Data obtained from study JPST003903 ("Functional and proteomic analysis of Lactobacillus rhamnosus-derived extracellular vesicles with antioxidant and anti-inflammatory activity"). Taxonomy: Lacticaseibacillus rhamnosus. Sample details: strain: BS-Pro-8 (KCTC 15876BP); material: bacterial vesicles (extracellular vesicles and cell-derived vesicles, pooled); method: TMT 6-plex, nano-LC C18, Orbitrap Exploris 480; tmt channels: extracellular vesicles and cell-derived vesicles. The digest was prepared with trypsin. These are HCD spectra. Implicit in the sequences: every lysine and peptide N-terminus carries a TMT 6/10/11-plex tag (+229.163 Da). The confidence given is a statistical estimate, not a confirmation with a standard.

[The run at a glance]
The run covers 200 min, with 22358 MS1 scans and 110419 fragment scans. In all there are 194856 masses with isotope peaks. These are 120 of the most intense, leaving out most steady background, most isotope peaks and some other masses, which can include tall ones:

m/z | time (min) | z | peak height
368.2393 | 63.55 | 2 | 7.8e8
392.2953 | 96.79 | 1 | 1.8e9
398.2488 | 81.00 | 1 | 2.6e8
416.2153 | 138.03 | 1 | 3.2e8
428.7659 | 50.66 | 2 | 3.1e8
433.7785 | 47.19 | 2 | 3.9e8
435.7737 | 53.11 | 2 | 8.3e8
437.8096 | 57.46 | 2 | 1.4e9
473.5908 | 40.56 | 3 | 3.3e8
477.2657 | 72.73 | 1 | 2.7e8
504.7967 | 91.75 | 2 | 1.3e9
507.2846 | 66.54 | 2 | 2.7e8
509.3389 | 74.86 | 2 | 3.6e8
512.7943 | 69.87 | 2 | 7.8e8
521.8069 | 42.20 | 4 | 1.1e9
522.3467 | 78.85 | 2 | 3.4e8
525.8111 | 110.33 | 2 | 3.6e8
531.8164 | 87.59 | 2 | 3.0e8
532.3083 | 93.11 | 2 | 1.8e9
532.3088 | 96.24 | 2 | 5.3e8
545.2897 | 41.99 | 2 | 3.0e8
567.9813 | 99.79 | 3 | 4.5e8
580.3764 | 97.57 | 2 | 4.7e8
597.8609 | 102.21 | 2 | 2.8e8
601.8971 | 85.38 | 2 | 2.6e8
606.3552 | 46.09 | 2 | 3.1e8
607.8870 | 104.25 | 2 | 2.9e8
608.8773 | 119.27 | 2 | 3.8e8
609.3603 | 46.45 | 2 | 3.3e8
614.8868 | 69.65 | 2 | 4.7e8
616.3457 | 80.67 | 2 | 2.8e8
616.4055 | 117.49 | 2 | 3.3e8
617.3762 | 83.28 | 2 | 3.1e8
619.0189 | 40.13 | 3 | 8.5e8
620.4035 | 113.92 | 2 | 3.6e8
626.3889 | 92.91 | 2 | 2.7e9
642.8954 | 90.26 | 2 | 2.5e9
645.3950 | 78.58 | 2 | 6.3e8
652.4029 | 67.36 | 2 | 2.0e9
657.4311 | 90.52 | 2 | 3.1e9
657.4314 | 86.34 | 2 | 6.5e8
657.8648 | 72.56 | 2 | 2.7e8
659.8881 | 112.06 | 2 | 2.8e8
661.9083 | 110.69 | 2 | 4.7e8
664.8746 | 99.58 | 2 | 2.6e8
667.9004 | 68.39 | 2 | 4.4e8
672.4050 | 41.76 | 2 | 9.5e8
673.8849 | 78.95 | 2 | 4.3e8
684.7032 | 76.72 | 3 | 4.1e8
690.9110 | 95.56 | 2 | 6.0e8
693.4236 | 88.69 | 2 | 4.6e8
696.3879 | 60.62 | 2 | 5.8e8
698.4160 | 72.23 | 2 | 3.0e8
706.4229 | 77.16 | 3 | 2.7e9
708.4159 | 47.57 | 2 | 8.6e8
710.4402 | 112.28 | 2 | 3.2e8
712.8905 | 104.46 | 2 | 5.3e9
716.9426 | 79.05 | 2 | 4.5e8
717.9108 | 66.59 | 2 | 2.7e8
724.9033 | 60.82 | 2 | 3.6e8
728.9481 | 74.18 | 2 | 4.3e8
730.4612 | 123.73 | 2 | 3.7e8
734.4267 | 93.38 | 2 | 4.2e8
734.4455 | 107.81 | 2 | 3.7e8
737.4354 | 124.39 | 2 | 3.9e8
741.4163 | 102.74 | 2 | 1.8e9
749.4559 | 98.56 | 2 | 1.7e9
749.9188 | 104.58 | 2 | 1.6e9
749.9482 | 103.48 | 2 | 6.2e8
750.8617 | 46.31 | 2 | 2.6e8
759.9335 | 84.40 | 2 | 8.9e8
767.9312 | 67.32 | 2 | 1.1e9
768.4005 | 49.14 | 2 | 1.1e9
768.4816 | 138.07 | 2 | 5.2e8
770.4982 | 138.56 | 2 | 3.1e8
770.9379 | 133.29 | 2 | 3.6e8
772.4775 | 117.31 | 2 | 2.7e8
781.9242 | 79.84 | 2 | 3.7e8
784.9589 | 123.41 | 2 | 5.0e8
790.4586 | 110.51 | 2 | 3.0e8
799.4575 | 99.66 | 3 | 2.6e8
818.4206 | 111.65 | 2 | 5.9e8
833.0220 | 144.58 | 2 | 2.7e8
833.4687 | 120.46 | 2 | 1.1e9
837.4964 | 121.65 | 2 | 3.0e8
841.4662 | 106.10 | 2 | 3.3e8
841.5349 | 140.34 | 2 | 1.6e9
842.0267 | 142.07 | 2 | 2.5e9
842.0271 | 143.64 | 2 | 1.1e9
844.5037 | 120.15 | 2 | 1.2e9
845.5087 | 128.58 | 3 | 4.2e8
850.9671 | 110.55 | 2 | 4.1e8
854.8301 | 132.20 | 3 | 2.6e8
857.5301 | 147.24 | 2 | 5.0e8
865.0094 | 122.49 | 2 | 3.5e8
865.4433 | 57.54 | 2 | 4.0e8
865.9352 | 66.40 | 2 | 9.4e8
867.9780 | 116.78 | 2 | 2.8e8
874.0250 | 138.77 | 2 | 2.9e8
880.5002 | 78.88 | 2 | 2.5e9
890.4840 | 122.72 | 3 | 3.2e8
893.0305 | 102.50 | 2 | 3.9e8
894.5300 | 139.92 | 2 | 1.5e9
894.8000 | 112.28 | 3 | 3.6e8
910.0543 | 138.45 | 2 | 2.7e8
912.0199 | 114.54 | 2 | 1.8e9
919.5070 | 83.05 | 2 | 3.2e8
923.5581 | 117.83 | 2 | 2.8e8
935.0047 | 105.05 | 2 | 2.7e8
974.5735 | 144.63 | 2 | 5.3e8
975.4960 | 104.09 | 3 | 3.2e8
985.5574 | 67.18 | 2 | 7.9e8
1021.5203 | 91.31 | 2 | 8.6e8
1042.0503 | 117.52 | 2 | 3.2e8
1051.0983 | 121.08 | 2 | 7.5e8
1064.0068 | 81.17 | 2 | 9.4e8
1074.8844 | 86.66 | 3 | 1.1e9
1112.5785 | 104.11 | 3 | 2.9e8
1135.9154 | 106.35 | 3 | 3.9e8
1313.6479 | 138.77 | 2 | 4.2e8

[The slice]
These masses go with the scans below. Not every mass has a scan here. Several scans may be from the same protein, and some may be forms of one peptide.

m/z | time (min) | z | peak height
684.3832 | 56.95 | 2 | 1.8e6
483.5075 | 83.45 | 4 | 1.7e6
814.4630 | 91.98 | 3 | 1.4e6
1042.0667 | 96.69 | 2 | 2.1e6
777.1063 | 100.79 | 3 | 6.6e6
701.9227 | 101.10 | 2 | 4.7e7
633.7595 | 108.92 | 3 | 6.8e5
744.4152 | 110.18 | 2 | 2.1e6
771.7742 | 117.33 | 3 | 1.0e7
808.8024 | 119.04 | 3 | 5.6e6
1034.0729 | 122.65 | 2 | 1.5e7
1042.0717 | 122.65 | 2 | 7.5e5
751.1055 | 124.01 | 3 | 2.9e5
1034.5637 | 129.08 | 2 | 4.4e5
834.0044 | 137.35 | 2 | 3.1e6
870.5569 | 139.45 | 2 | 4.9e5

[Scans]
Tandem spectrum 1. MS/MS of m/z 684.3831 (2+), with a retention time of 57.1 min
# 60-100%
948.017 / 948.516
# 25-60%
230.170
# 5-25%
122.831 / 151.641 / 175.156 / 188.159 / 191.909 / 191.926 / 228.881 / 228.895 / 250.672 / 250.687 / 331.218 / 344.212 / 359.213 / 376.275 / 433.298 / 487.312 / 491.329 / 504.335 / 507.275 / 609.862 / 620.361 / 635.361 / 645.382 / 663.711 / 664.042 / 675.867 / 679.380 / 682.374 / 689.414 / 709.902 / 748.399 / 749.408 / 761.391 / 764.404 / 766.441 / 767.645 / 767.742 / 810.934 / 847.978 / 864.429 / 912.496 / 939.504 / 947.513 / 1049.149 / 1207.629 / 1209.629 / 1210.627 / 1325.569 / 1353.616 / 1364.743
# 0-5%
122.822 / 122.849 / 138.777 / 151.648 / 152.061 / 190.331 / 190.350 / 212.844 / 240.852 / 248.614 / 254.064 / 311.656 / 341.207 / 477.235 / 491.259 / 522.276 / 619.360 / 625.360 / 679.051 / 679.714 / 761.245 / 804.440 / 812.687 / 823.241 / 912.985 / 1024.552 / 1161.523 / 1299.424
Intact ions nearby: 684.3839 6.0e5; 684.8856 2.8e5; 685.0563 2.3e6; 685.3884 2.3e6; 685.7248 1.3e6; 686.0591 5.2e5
Rank 1: NYIEDQK
Reliability: highly likely, 90%
From: MFS transporter (BWR10_06160, A0AAC9LVP6)
Fragment matches: 376.275 -> y1, 504.335 -> y2, 619.360 -> y3, 748.399 -> y4, 1024.552 -> y6, 344.212 -> b1, 507.275 -> b2, 620.361 -> b3, 749.408 -> b4, 864.429 -> b5, 487.312 -> y2-NH3, 675.867 -> precursor-NH3++, 230.170 -> whole tag
Probably mixed in: EYIEAGKDQQGK [z=3] - 433.298 -> y2, 522.276 -> b2, 635.361 -> b3, 689.414 -> y4, 764.404 -> b4, 804.440 -> y5, 1364.743 -> b8

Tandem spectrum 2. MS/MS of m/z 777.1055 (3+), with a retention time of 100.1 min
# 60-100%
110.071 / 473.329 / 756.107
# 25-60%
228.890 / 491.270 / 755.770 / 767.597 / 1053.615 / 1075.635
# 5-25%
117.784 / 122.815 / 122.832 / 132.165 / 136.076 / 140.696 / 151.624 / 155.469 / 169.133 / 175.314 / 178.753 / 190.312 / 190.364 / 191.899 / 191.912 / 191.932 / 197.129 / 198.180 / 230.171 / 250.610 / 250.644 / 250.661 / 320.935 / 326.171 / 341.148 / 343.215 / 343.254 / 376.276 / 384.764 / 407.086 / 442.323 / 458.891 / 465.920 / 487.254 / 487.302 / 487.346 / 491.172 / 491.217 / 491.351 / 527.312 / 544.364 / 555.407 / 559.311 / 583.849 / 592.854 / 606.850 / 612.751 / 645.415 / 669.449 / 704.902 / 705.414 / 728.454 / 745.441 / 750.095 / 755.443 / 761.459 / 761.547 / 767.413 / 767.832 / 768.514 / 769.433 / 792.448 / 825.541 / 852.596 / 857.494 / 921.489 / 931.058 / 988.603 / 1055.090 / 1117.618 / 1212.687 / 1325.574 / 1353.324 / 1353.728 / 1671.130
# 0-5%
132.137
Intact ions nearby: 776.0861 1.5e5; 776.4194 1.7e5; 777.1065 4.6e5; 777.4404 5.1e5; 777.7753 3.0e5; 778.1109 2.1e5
Rank 1: LVLNVGYSHPVEM(ox)TAPK
Reliability: almost certain, 99%
From: Large ribosomal subunit protein uL6 (rplF, A0A2A5L393)
Fragment matches: 376.276 -> y1, 473.329 -> y2, 544.364 -> y3, 645.415 -> y4, 792.448 -> y5, 921.489 -> y6, 1117.618 -> y8, 559.311 -> y8++, 343.254 -> b1, 442.323 -> b2, 555.407 -> b3, 669.449 -> b4, 768.514 -> b5, 825.541 -> b6, 988.603 -> b7, 1075.635 -> b8, 1212.687 -> b9, 606.850 -> b9++, 769.433 -> b12++, 728.454 -> y5-CH4SO, 857.494 -> y6-CH4SO, 1053.615 -> y8-CH4SO, 527.312 -> y8-CH4SO++, 755.770 -> precursor-CH4SO+++, 326.171 -> int(PVE), 110.071 -> imm. H, 136.076 -> imm. Y, 230.171 -> whole tag, 756.107 -> precursor-CH4SO+++ isotope

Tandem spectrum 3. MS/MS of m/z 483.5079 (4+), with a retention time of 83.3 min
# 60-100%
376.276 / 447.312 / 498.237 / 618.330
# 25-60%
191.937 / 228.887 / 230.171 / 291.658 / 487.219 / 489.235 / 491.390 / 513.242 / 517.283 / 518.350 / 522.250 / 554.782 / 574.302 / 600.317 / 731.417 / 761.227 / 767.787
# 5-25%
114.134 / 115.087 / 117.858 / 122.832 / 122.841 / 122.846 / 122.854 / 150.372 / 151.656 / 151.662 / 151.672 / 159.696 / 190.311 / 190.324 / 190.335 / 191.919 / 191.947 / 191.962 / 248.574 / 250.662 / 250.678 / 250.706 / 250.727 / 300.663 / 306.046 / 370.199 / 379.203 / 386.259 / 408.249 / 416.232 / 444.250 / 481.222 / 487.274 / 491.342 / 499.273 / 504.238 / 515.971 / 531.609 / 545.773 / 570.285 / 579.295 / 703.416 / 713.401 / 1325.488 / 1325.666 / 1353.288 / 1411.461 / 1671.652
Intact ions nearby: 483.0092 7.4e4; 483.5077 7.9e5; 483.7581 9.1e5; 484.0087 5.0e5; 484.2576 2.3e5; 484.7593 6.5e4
Rank 1: unassigned

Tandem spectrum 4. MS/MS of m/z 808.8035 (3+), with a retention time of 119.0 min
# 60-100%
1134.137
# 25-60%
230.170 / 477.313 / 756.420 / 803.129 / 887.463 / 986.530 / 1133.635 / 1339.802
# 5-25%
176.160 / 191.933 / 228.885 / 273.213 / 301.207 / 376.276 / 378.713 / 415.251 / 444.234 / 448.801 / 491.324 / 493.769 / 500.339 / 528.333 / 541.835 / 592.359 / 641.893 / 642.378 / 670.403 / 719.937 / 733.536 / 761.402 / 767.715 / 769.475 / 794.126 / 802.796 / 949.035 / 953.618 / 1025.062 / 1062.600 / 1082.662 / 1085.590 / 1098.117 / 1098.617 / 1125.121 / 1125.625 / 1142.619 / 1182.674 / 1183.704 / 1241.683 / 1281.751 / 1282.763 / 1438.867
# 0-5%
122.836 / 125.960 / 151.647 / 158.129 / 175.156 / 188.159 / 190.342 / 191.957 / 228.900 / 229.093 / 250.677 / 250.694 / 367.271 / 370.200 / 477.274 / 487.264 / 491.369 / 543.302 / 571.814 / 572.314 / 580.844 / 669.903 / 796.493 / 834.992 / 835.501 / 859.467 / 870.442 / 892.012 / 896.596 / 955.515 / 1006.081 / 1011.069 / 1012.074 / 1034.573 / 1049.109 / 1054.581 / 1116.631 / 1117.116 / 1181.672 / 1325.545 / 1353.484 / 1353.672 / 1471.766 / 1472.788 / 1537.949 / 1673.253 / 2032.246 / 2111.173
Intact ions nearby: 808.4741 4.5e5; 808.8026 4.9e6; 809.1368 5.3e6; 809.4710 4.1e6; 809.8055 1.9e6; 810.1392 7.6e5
Rank 1: ANLNNMVVGVTEGYKK
Reliability: almost certain, 99%
From: Large ribosomal subunit protein uL6 (rplF, A0A2A5L393)
Fragment matches: 376.276 -> y1, 733.536 -> y2, 367.271 -> y2++, 896.596 -> y3, 448.801 -> y3++, 953.618 -> y4, 477.313 -> y4++, 1082.662 -> y5, 541.835 -> y5++, 1183.704 -> y6, 592.359 -> y6++, 641.893 -> y7++, 1339.802 -> y8, 670.403 -> y8++, 1438.867 -> y9, 719.937 -> y9++, 1537.949 -> y10, 769.475 -> y10++, 834.992 -> y11++, 892.012 -> y12++, 949.035 -> y13++, 1062.600 -> y15++, 301.207 -> b1, 415.251 -> b2, 528.333 -> b3, 642.378 -> b4, 756.420 -> b5, 887.463 -> b6, 986.530 -> b7, 1085.590 -> b8, 1142.619 -> b9, 1241.683 -> b10, 1471.766 -> b12, 1025.062 -> b15++, 870.442 -> b6-NH3, 273.213 -> a1, 500.339 -> a3, 859.467 -> a6, 802.796 -> precursor-H2O+++, 803.129 -> precursor-NH3+++, 229.093 -> int(NN), 230.170 -> whole tag, 835.501 -> y11++ isotope

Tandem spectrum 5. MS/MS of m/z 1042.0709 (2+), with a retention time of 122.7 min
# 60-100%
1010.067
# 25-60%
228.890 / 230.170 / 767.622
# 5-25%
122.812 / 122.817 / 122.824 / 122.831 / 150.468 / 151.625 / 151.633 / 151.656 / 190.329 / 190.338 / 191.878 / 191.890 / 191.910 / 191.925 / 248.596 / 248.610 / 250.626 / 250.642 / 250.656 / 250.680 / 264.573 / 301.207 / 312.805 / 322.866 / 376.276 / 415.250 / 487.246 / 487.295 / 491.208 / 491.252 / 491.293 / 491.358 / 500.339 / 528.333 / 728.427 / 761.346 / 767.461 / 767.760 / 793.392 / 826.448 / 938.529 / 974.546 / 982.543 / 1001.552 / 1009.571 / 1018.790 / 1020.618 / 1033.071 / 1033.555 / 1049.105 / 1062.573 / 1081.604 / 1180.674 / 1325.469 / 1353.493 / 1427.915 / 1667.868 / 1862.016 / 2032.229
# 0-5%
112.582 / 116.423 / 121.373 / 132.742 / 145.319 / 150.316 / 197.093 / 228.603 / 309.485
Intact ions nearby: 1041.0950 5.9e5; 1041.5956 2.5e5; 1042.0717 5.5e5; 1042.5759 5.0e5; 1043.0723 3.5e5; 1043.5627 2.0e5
Against scan 4, this peptide measures about 341.26 Da lighter. Shared peaks include scan 4's b1, b2, b3 and y1.
Rank 1: ANLNNM(ox)VVGVTEGYK
Reliability: almost certain, 99%
From: Large ribosomal subunit protein uL6 (rplF, A0A2A5L393)
Fragment matches: 376.276 -> y1, 826.448 -> y5, 982.543 -> y7, 1081.604 -> y8, 1180.674 -> y9, 301.207 -> b1, 415.250 -> b2, 528.333 -> b3, 938.529 -> b7-CH4SO, 500.339 -> a3, 1010.067 -> precursor-CH4SO++, 1033.071 -> precursor-H2O++, 1033.555 -> precursor-NH3++, 230.170 -> whole tag

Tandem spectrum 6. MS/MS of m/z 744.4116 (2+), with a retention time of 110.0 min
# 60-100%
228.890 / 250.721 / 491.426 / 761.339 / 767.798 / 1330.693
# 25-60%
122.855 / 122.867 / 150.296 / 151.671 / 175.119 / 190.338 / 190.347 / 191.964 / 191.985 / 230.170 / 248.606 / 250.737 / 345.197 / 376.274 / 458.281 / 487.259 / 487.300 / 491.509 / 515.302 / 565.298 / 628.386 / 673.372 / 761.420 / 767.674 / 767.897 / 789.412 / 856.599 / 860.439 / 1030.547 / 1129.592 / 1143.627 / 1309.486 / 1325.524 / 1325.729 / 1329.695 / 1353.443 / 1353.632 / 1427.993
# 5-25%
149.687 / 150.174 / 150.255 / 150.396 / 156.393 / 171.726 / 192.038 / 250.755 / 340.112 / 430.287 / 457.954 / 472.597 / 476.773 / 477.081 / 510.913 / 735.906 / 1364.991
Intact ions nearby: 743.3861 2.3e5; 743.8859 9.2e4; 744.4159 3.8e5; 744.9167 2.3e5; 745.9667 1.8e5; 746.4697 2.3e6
Rank 1: DLGIAGGMNALAR
Reliability: highly likely, 90%
From: MFS transporter (BWR10_06160, A0AAC9LVP6)
Fragment matches: 175.119 -> y1, 860.439 -> y9, 1030.547 -> y11, 1143.627 -> y12, 345.197 -> b1, 458.281 -> b2, 515.302 -> b3, 628.386 -> b4, 1129.592 -> b10, 430.287 -> a2, 735.906 -> precursor-NH3++, 230.170 -> whole tag

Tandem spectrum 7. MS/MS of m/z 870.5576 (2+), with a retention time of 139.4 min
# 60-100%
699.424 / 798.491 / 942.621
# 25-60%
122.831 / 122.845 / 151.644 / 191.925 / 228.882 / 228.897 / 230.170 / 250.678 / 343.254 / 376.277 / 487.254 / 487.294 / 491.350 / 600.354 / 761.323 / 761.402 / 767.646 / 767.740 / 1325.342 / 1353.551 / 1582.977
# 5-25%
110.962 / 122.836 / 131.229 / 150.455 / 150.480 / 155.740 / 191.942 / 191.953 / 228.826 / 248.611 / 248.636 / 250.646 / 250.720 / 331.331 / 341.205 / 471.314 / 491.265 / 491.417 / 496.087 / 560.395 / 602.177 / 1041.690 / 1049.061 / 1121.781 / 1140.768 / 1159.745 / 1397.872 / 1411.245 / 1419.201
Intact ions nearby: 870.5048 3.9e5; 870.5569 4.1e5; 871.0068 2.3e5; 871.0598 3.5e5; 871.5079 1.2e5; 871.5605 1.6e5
Rank 1: IQEVVPLTALAK
Reliability: almost certain, 99%
From: galactosylceramidase (HWN39_05660, A0A7Y7UI35)
Fragment matches: 376.277 -> y1, 560.395 -> y3, 942.621 -> y7, 1041.690 -> y8, 1140.768 -> y9, 1397.872 -> y11, 343.254 -> b1, 471.314 -> b2, 600.354 -> b3, 699.424 -> b4, 798.491 -> b5, 230.170 -> whole tag

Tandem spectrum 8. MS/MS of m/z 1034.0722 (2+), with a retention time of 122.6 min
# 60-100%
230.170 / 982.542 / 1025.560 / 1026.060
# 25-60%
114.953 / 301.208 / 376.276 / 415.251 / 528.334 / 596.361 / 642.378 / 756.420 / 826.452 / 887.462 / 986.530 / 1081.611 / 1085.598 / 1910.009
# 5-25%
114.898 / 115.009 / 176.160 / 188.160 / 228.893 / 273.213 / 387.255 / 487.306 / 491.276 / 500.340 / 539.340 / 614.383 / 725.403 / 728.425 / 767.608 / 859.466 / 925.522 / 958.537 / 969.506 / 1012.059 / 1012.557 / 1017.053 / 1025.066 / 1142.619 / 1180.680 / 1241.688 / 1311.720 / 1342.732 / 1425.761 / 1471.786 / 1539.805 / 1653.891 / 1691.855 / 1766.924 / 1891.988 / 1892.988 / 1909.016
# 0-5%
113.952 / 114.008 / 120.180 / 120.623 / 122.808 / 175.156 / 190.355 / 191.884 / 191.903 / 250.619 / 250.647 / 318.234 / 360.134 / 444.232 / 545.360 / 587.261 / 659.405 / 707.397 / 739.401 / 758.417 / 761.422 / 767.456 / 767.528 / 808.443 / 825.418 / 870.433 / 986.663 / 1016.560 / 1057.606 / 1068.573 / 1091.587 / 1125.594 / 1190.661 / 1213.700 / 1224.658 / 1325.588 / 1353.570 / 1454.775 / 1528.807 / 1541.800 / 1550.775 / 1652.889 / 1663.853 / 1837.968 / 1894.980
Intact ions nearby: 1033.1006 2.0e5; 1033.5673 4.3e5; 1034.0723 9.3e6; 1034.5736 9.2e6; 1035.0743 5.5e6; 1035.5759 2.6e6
Compared with scan 5, this peptide measures about 16.00 Da lighter. The peaks in common include scan 5's b1, b2, b3, y1, y5, y7, y8 and y9.
Rank 1: ANLNNMVVGVTEGYK
Reliability: almost certain, 99%
From: Large ribosomal subunit protein uL6 (rplF, A0A2A5L393)
Fragment matches: 376.276 -> y1, 539.340 -> y2, 596.361 -> y3, 725.403 -> y4, 826.452 -> y5, 925.522 -> y6, 982.542 -> y7, 1081.611 -> y8, 1180.680 -> y9, 1311.720 -> y10, 1425.761 -> y11, 1539.805 -> y12, 1652.889 -> y13, 1766.924 -> y14, 301.208 -> b1, 415.251 -> b2, 528.334 -> b3, 642.378 -> b4, 756.420 -> b5, 887.462 -> b6, 986.530 -> b7, 1085.598 -> b8, 1142.619 -> b9, 1241.688 -> b10, 1342.732 -> b11, 1471.786 -> b12, 1528.807 -> b13, 1691.855 -> b14, 707.397 -> y4-H2O, 808.443 -> y5-H2O, 739.401 -> b5-NH3, 870.433 -> b6-NH3, 969.506 -> b7-NH3, 1068.573 -> b8-NH3, 1125.594 -> b9-NH3, 1224.658 -> b10-NH3, 273.213 -> a1, 387.255 -> a2, 500.340 -> a3, 614.383 -> a4, 728.425 -> a5, 859.466 -> a6, 958.537 -> a7, 1057.606 -> a8, 1213.700 -> a10, 1025.066 -> precursor-H2O++, 1025.560 -> precursor-NH3++, 360.134 -> int(NNM), 230.170 -> whole tag, 1026.060 -> precursor-NH3++ isotope, 1653.891 -> y13 isotope

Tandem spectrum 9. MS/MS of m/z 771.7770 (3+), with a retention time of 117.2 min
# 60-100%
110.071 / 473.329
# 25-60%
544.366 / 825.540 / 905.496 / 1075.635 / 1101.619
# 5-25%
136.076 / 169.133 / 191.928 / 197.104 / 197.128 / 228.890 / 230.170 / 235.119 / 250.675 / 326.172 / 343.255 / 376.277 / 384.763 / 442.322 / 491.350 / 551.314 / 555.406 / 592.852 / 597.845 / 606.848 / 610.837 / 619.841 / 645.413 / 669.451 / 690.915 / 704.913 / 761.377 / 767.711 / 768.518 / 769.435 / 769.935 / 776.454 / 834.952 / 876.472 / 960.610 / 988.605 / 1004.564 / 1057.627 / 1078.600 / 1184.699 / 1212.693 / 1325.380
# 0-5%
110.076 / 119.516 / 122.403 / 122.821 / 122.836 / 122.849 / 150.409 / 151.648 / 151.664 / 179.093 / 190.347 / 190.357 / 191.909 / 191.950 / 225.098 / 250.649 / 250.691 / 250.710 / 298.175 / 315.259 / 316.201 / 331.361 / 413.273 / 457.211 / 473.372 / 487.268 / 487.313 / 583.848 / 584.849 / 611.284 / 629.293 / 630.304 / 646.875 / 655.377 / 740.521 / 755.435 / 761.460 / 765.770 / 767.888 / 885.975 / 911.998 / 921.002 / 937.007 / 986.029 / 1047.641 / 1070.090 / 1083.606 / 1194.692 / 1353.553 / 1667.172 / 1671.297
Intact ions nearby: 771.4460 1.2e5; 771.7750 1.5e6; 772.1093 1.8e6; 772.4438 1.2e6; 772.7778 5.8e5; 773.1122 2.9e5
Against scan 2, this peptide measures about 15.99 Da lighter. Recurring here: that scan's b8, b9, b9++, b12++, y1, y2, y3 and y4. Shifted by that mass, divided by the ion's charge: scan 2's y5 to 776.454, y6 to 905.496, y8 to 1101.619, y8++ to 551.314.
Rank 1: LVLNVGYSHPVEMTAPK
Reliability: almost certain, 99%
From: Large ribosomal subunit protein uL6 (rplF, A0A2A5L393)
Fragment matches: 376.277 -> y1, 473.329 -> y2, 544.366 -> y3, 645.413 -> y4, 776.454 -> y5, 905.496 -> y6, 1004.564 -> y7, 1101.619 -> y8, 551.314 -> y8++, 619.841 -> y9++, 986.029 -> y16++, 343.255 -> b1, 442.322 -> b2, 555.406 -> b3, 669.451 -> b4, 768.518 -> b5, 825.540 -> b6, 988.605 -> b7, 1075.635 -> b8, 1212.693 -> b9, 606.848 -> b9++, 655.377 -> b10++, 704.913 -> b11++, 769.435 -> b12++, 834.952 -> b13++, 921.002 -> b15++, 1083.606 -> y8-H2O, 610.837 -> y9-H2O++, 1057.627 -> b8-H2O, 1194.692 -> b9-H2O, 597.845 -> b9-H2O++, 876.472 -> b14-H2O++, 911.998 -> b15-H2O++, 315.259 -> a1, 740.521 -> a5, 960.610 -> a7, 1047.641 -> a8, 1184.699 -> a9, 765.770 -> precursor-H2O+++, 169.133 -> int(PV-CO), 197.104 -> int(SH-CO), 197.128 -> int(PV), 225.098 -> int(SH), 235.119 -> int(HP), 326.172 -> int(PVE), 457.211 -> int(PVEM), 629.293 -> int(PVEMTA), 110.071 -> imm. H, 136.076 -> imm. Y, 230.170 -> whole tag, 769.935 -> b12++ isotope

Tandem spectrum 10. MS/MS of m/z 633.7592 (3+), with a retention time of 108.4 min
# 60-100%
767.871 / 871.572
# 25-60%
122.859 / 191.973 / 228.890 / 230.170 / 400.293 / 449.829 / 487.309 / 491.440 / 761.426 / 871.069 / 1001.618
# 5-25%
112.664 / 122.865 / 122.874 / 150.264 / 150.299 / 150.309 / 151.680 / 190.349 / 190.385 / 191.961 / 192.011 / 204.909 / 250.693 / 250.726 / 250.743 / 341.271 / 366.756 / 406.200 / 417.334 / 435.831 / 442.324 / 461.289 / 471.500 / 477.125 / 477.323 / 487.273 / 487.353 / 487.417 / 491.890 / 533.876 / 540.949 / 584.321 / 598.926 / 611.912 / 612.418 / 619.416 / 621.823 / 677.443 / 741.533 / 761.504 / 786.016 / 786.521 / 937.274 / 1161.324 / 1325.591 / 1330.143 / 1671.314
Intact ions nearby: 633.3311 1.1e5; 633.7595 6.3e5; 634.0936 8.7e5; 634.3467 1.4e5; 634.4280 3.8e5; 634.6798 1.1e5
Rank 1: VIKVPAGVTVTK
Reliability: almost certain, 99%
From: Large ribosomal subunit protein uL6 (rplF, A0A2A5L393)
Fragment matches: 477.323 -> y2, 677.443 -> y4, 1001.618 -> y8, 786.016 -> y11++, 442.324 -> b2, 400.293 -> b3++, 449.829 -> b4++, 533.876 -> b6++, 611.912 -> b8++, 230.170 -> whole tag, 612.418 -> b8++ isotope, 786.521 -> y11++ isotope

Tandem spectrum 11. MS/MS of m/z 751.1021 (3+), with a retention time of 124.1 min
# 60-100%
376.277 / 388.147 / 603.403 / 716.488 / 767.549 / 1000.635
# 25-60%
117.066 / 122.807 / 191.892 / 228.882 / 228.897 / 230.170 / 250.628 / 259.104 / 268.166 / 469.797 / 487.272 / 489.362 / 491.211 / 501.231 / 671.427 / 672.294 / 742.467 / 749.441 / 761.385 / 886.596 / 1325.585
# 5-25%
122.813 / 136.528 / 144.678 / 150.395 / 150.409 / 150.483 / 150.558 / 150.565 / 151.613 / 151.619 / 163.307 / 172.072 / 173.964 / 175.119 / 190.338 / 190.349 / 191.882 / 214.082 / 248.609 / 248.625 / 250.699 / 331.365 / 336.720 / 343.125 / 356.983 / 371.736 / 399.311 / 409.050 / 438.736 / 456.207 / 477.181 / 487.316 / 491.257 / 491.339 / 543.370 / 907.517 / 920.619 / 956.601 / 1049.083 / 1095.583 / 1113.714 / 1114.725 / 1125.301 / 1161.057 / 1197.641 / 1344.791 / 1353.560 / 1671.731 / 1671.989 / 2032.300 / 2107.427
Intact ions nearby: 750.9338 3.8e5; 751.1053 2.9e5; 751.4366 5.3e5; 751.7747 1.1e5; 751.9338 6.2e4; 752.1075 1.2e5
Rank 1: TVIQALTVTSTSAPAVLGHR
Reliability: highly likely, 90%
From: galactosylceramidase (HWN39_05660, A0A7Y7UI35)
Fragment matches: 175.119 -> y1, 749.441 -> y7, 907.517 -> y9, 1095.583 -> y11, 543.370 -> b3, 671.427 -> b4, 742.467 -> b5, 956.601 -> b7, 1344.791 -> b11, 230.170 -> whole tag

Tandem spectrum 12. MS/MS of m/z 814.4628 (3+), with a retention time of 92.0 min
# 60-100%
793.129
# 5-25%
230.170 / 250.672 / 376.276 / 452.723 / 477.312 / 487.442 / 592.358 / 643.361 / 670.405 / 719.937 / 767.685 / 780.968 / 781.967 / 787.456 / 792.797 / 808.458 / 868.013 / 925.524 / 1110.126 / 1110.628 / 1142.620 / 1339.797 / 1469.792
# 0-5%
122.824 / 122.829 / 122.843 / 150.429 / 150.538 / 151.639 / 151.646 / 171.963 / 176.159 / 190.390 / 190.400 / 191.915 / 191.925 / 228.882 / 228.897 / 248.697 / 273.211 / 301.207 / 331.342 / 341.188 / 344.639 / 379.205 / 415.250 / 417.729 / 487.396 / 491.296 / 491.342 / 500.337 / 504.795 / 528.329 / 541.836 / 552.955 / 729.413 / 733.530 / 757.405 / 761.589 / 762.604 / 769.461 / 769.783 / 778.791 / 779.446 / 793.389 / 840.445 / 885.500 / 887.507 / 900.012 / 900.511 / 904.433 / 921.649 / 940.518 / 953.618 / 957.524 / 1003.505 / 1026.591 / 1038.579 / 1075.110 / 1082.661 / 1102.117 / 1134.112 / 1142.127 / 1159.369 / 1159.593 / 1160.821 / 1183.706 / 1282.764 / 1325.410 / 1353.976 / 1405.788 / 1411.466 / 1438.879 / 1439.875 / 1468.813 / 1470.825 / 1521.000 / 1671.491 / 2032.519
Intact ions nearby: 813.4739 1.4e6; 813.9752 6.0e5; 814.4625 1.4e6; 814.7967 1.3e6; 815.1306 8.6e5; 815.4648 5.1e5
Compared with scan 4, this peptide measures about 16.98 Da heavier. Shared peaks include scan 4's y5++, y6, y6++, y8, y8++, y9, y9++ and y10++. Shifted by that mass, divided by the ion's charge: that scan's b6 to 904.433, b7 to 1003.505, b9 to 1159.593, y13++ to 957.524.
Rank 1: ANLN(deam)NM(ox)VVGVTEGYKK
Reliability: almost certain, 99%
From: Large ribosomal subunit protein uL6 (rplF, A0A2A5L393)
Fragment matches: 376.276 -> y1, 733.530 -> y2, 953.618 -> y4, 477.312 -> y4++, 1082.661 -> y5, 541.836 -> y5++, 1183.706 -> y6, 592.358 -> y6++, 1282.764 -> y7, 1339.797 -> y8, 670.405 -> y8++, 1438.879 -> y9, 719.937 -> y9++, 769.461 -> y10++, 900.012 -> y12++, 957.524 -> y13++, 301.207 -> b1, 415.250 -> b2, 528.329 -> b3, 643.361 -> b4, 757.405 -> b5, 904.433 -> b6, 1003.505 -> b7, 1159.593 -> b9, 868.013 -> y12-CH4SO++, 925.524 -> y13-CH4SO++, 840.445 -> b6-CH4SO, 1038.579 -> b8-CH4SO, 273.211 -> a1, 500.337 -> a3, 729.413 -> a5, 793.129 -> precursor-CH4SO+++, 808.458 -> precursor-H2O+++, 230.170 -> whole tag, 900.511 -> y12++ isotope, 1439.875 -> y9 isotope

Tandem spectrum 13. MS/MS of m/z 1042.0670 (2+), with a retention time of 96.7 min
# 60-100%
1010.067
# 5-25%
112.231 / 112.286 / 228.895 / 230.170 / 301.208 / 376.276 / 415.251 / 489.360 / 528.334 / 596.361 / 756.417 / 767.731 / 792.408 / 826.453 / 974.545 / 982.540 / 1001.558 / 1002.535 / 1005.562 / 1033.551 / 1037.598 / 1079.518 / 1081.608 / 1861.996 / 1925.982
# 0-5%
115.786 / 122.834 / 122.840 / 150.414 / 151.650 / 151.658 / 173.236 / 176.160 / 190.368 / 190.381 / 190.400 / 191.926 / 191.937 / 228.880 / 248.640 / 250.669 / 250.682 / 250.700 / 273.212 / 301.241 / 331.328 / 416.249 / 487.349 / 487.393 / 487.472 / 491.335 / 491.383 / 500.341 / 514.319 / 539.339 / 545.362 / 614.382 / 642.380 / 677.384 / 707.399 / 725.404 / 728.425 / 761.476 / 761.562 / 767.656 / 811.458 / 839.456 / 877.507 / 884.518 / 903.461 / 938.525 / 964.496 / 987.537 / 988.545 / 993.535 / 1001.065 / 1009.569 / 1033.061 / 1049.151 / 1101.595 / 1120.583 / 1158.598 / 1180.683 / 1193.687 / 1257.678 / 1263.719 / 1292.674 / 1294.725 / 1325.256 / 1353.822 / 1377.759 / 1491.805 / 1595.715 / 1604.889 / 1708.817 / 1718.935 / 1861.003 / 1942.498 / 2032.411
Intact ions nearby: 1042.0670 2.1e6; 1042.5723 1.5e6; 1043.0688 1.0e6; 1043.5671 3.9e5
Same precursor as scan 5, but 26 min earlier. Recurring here: that scan's b1, b2, b3, y1, y5, y7, y8 and y9.
Rank 1: ANLNNM(ox)VVGVTEGYK
Reliability: almost certain, 99%
From: Large ribosomal subunit protein uL6 (rplF, A0A2A5L393)
Fragment matches: 376.276 -> y1, 539.339 -> y2, 596.361 -> y3, 725.404 -> y4, 826.453 -> y5, 982.540 -> y7, 1081.608 -> y8, 1180.683 -> y9, 301.208 -> b1, 415.251 -> b2, 528.334 -> b3, 642.380 -> b4, 756.417 -> b5, 903.461 -> b6, 1002.535 -> b7, 1101.595 -> b8, 1257.678 -> b10, 707.399 -> y4-H2O, 1263.719 -> y10-CH4SO, 1377.759 -> y11-CH4SO, 1491.805 -> y12-CH4SO, 1604.889 -> y13-CH4SO, 1718.935 -> y14-CH4SO, 839.456 -> b6-CH4SO, 938.525 -> b7-CH4SO, 1037.598 -> b8-CH4SO, 1193.687 -> b10-CH4SO, 1294.725 -> b11-CH4SO, 273.212 -> a1, 500.341 -> a3, 614.382 -> a4, 728.425 -> a5, 1010.067 -> precursor-CH4SO++, 1033.061 -> precursor-H2O++, 1033.551 -> precursor-NH3++, 230.170 -> whole tag

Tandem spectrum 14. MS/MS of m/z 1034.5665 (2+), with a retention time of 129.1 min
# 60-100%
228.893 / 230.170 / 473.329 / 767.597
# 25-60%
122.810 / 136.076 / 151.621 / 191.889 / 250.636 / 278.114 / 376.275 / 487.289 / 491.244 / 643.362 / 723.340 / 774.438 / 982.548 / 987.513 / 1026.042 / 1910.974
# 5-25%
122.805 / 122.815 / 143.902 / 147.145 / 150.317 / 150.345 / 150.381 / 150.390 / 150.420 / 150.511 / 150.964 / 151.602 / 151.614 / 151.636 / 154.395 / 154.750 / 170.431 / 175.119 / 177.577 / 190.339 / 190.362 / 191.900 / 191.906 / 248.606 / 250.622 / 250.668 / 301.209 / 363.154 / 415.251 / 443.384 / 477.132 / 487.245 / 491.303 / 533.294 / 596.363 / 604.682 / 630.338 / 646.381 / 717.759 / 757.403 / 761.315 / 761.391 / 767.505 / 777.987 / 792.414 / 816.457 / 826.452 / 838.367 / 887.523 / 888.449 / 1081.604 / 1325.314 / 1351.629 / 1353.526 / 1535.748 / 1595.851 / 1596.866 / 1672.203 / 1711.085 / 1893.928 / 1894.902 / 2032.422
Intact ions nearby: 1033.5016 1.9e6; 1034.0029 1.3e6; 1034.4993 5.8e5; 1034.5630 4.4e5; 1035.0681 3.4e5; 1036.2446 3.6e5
Compared with scan 8, the neutral mass is about 0.99 Da heavier. The peaks in common include scan 8's b1, b2, y1, y3, y5, y7 and y8. Shifted by that mass: that scan's b4 to 643.362, b5 to 757.403, b6 to 888.449, b7 to 987.513.
Rank 1: ANLN(deam)NMVVGVTEGYK
Reliability: highly likely, 95%
From: Large ribosomal subunit protein uL6 (rplF, A0A2A5L393)
Fragment matches: 376.275 -> y1, 596.363 -> y3, 826.452 -> y5, 982.548 -> y7, 1081.604 -> y8, 301.209 -> b1, 415.251 -> b2, 643.362 -> b4, 757.403 -> b5, 888.449 -> b6, 987.513 -> b7, 1026.042 -> precursor-NH3++, 136.076 -> imm. Y, 230.170 -> whole tag

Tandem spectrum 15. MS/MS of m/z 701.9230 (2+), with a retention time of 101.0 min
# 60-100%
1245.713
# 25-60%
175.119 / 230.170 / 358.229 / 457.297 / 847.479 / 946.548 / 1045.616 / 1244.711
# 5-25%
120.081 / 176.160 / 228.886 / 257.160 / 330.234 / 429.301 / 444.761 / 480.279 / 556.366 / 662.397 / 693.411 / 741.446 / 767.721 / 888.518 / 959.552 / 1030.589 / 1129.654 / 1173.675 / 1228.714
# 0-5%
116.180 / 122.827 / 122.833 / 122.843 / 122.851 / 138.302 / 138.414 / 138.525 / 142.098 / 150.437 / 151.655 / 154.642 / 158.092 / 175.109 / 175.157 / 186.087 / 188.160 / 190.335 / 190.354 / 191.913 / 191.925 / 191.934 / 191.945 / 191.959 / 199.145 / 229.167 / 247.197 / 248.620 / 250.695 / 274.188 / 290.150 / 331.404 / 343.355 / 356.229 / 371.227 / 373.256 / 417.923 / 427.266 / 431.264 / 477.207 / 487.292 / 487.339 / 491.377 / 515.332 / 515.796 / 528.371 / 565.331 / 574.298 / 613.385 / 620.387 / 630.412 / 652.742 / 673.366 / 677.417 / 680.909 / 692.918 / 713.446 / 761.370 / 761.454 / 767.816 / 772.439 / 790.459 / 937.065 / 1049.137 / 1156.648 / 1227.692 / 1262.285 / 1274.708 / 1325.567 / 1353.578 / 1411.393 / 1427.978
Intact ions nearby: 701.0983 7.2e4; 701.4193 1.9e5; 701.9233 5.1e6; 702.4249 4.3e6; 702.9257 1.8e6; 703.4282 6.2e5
Rank 1: QVVGQFAAVVR
Reliability: almost certain, 99%
From: Large ribosomal subunit protein uL6 (rplF, A0A2A5L393)
Fragment matches: 175.119 -> y1, 274.188 -> y2, 373.256 -> y3, 515.332 -> y5, 662.397 -> y6, 790.459 -> y7, 847.479 -> y8, 946.548 -> y9, 1045.616 -> y10, 358.229 -> b1, 457.297 -> b2, 556.366 -> b3, 613.385 -> b4, 741.446 -> b5, 888.518 -> b6, 959.552 -> b7, 1030.589 -> b8, 1129.654 -> b9, 158.092 -> y1-NH3, 257.160 -> y2-NH3, 356.229 -> y3-NH3, 427.266 -> y4-NH3, 330.234 -> a1, 429.301 -> a2, 528.371 -> a3, 713.446 -> a5, 692.918 -> precursor-H2O++, 693.411 -> precursor-NH3++, 186.087 -> int(GQ), 199.145 -> int(VV), 290.150 -> int(FAA), 120.081 -> imm. F, 230.170 -> whole tag

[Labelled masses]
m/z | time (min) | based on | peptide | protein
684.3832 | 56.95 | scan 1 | NYIEDQK | MFS transporter (A0AAC9LVP6)
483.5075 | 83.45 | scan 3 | unknown | -
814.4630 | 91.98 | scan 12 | ANLN(deam)NM(ox)VVGVTEGYKK | rplF
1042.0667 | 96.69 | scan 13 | ANLNNM(ox)VVGVTEGYK | rplF
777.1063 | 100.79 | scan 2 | LVLNVGYSHPVEM(ox)TAPK | rplF
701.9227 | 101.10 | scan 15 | QVVGQFAAVVR | rplF
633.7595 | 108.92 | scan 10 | VIKVPAGVTVTK | rplF
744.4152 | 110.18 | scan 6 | DLGIAGGMNALAR | MFS transporter (A0AAC9LVP6)
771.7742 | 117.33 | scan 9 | LVLNVGYSHPVEMTAPK | rplF
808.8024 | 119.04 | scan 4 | ANLNNMVVGVTEGYKK | rplF
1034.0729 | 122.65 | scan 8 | ANLNNMVVGVTEGYK | rplF
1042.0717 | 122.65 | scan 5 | ANLNNM(ox)VVGVTEGYK | rplF
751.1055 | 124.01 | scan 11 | TVIQALTVTSTSAPAVLGHR | galactosylceramidase (A0A7Y7UI35)
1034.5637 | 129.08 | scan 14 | ANLN(deam)NMVVGVTEGYK | rplF
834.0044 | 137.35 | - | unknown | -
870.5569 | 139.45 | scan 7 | IQEVVPLTALAK | galactosylceramidase (A0A7Y7UI35)

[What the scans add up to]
- Scans 1 and 6: 2 peptides of MFS transporter (BWR10_06160, A0AAC9LVP6). These scans cover residues 3-9 and 393-405 of its 478 residues.
- Scans 2, 4, 5, 8, 9, 10, 12, 13, 14 and 15: 5 peptides of Large ribosomal subunit protein uL6 (rplF, A0A2A5L393). These scans cover residues 8-19, 68-83, 101-117 and 137-147 of its 176 residues.
- Scans 7 and 11: 2 peptides of galactosylceramidase (HWN39_05660, A0A7Y7UI35). These scans cover residues 707-726 and 794-805 of its 839 residues.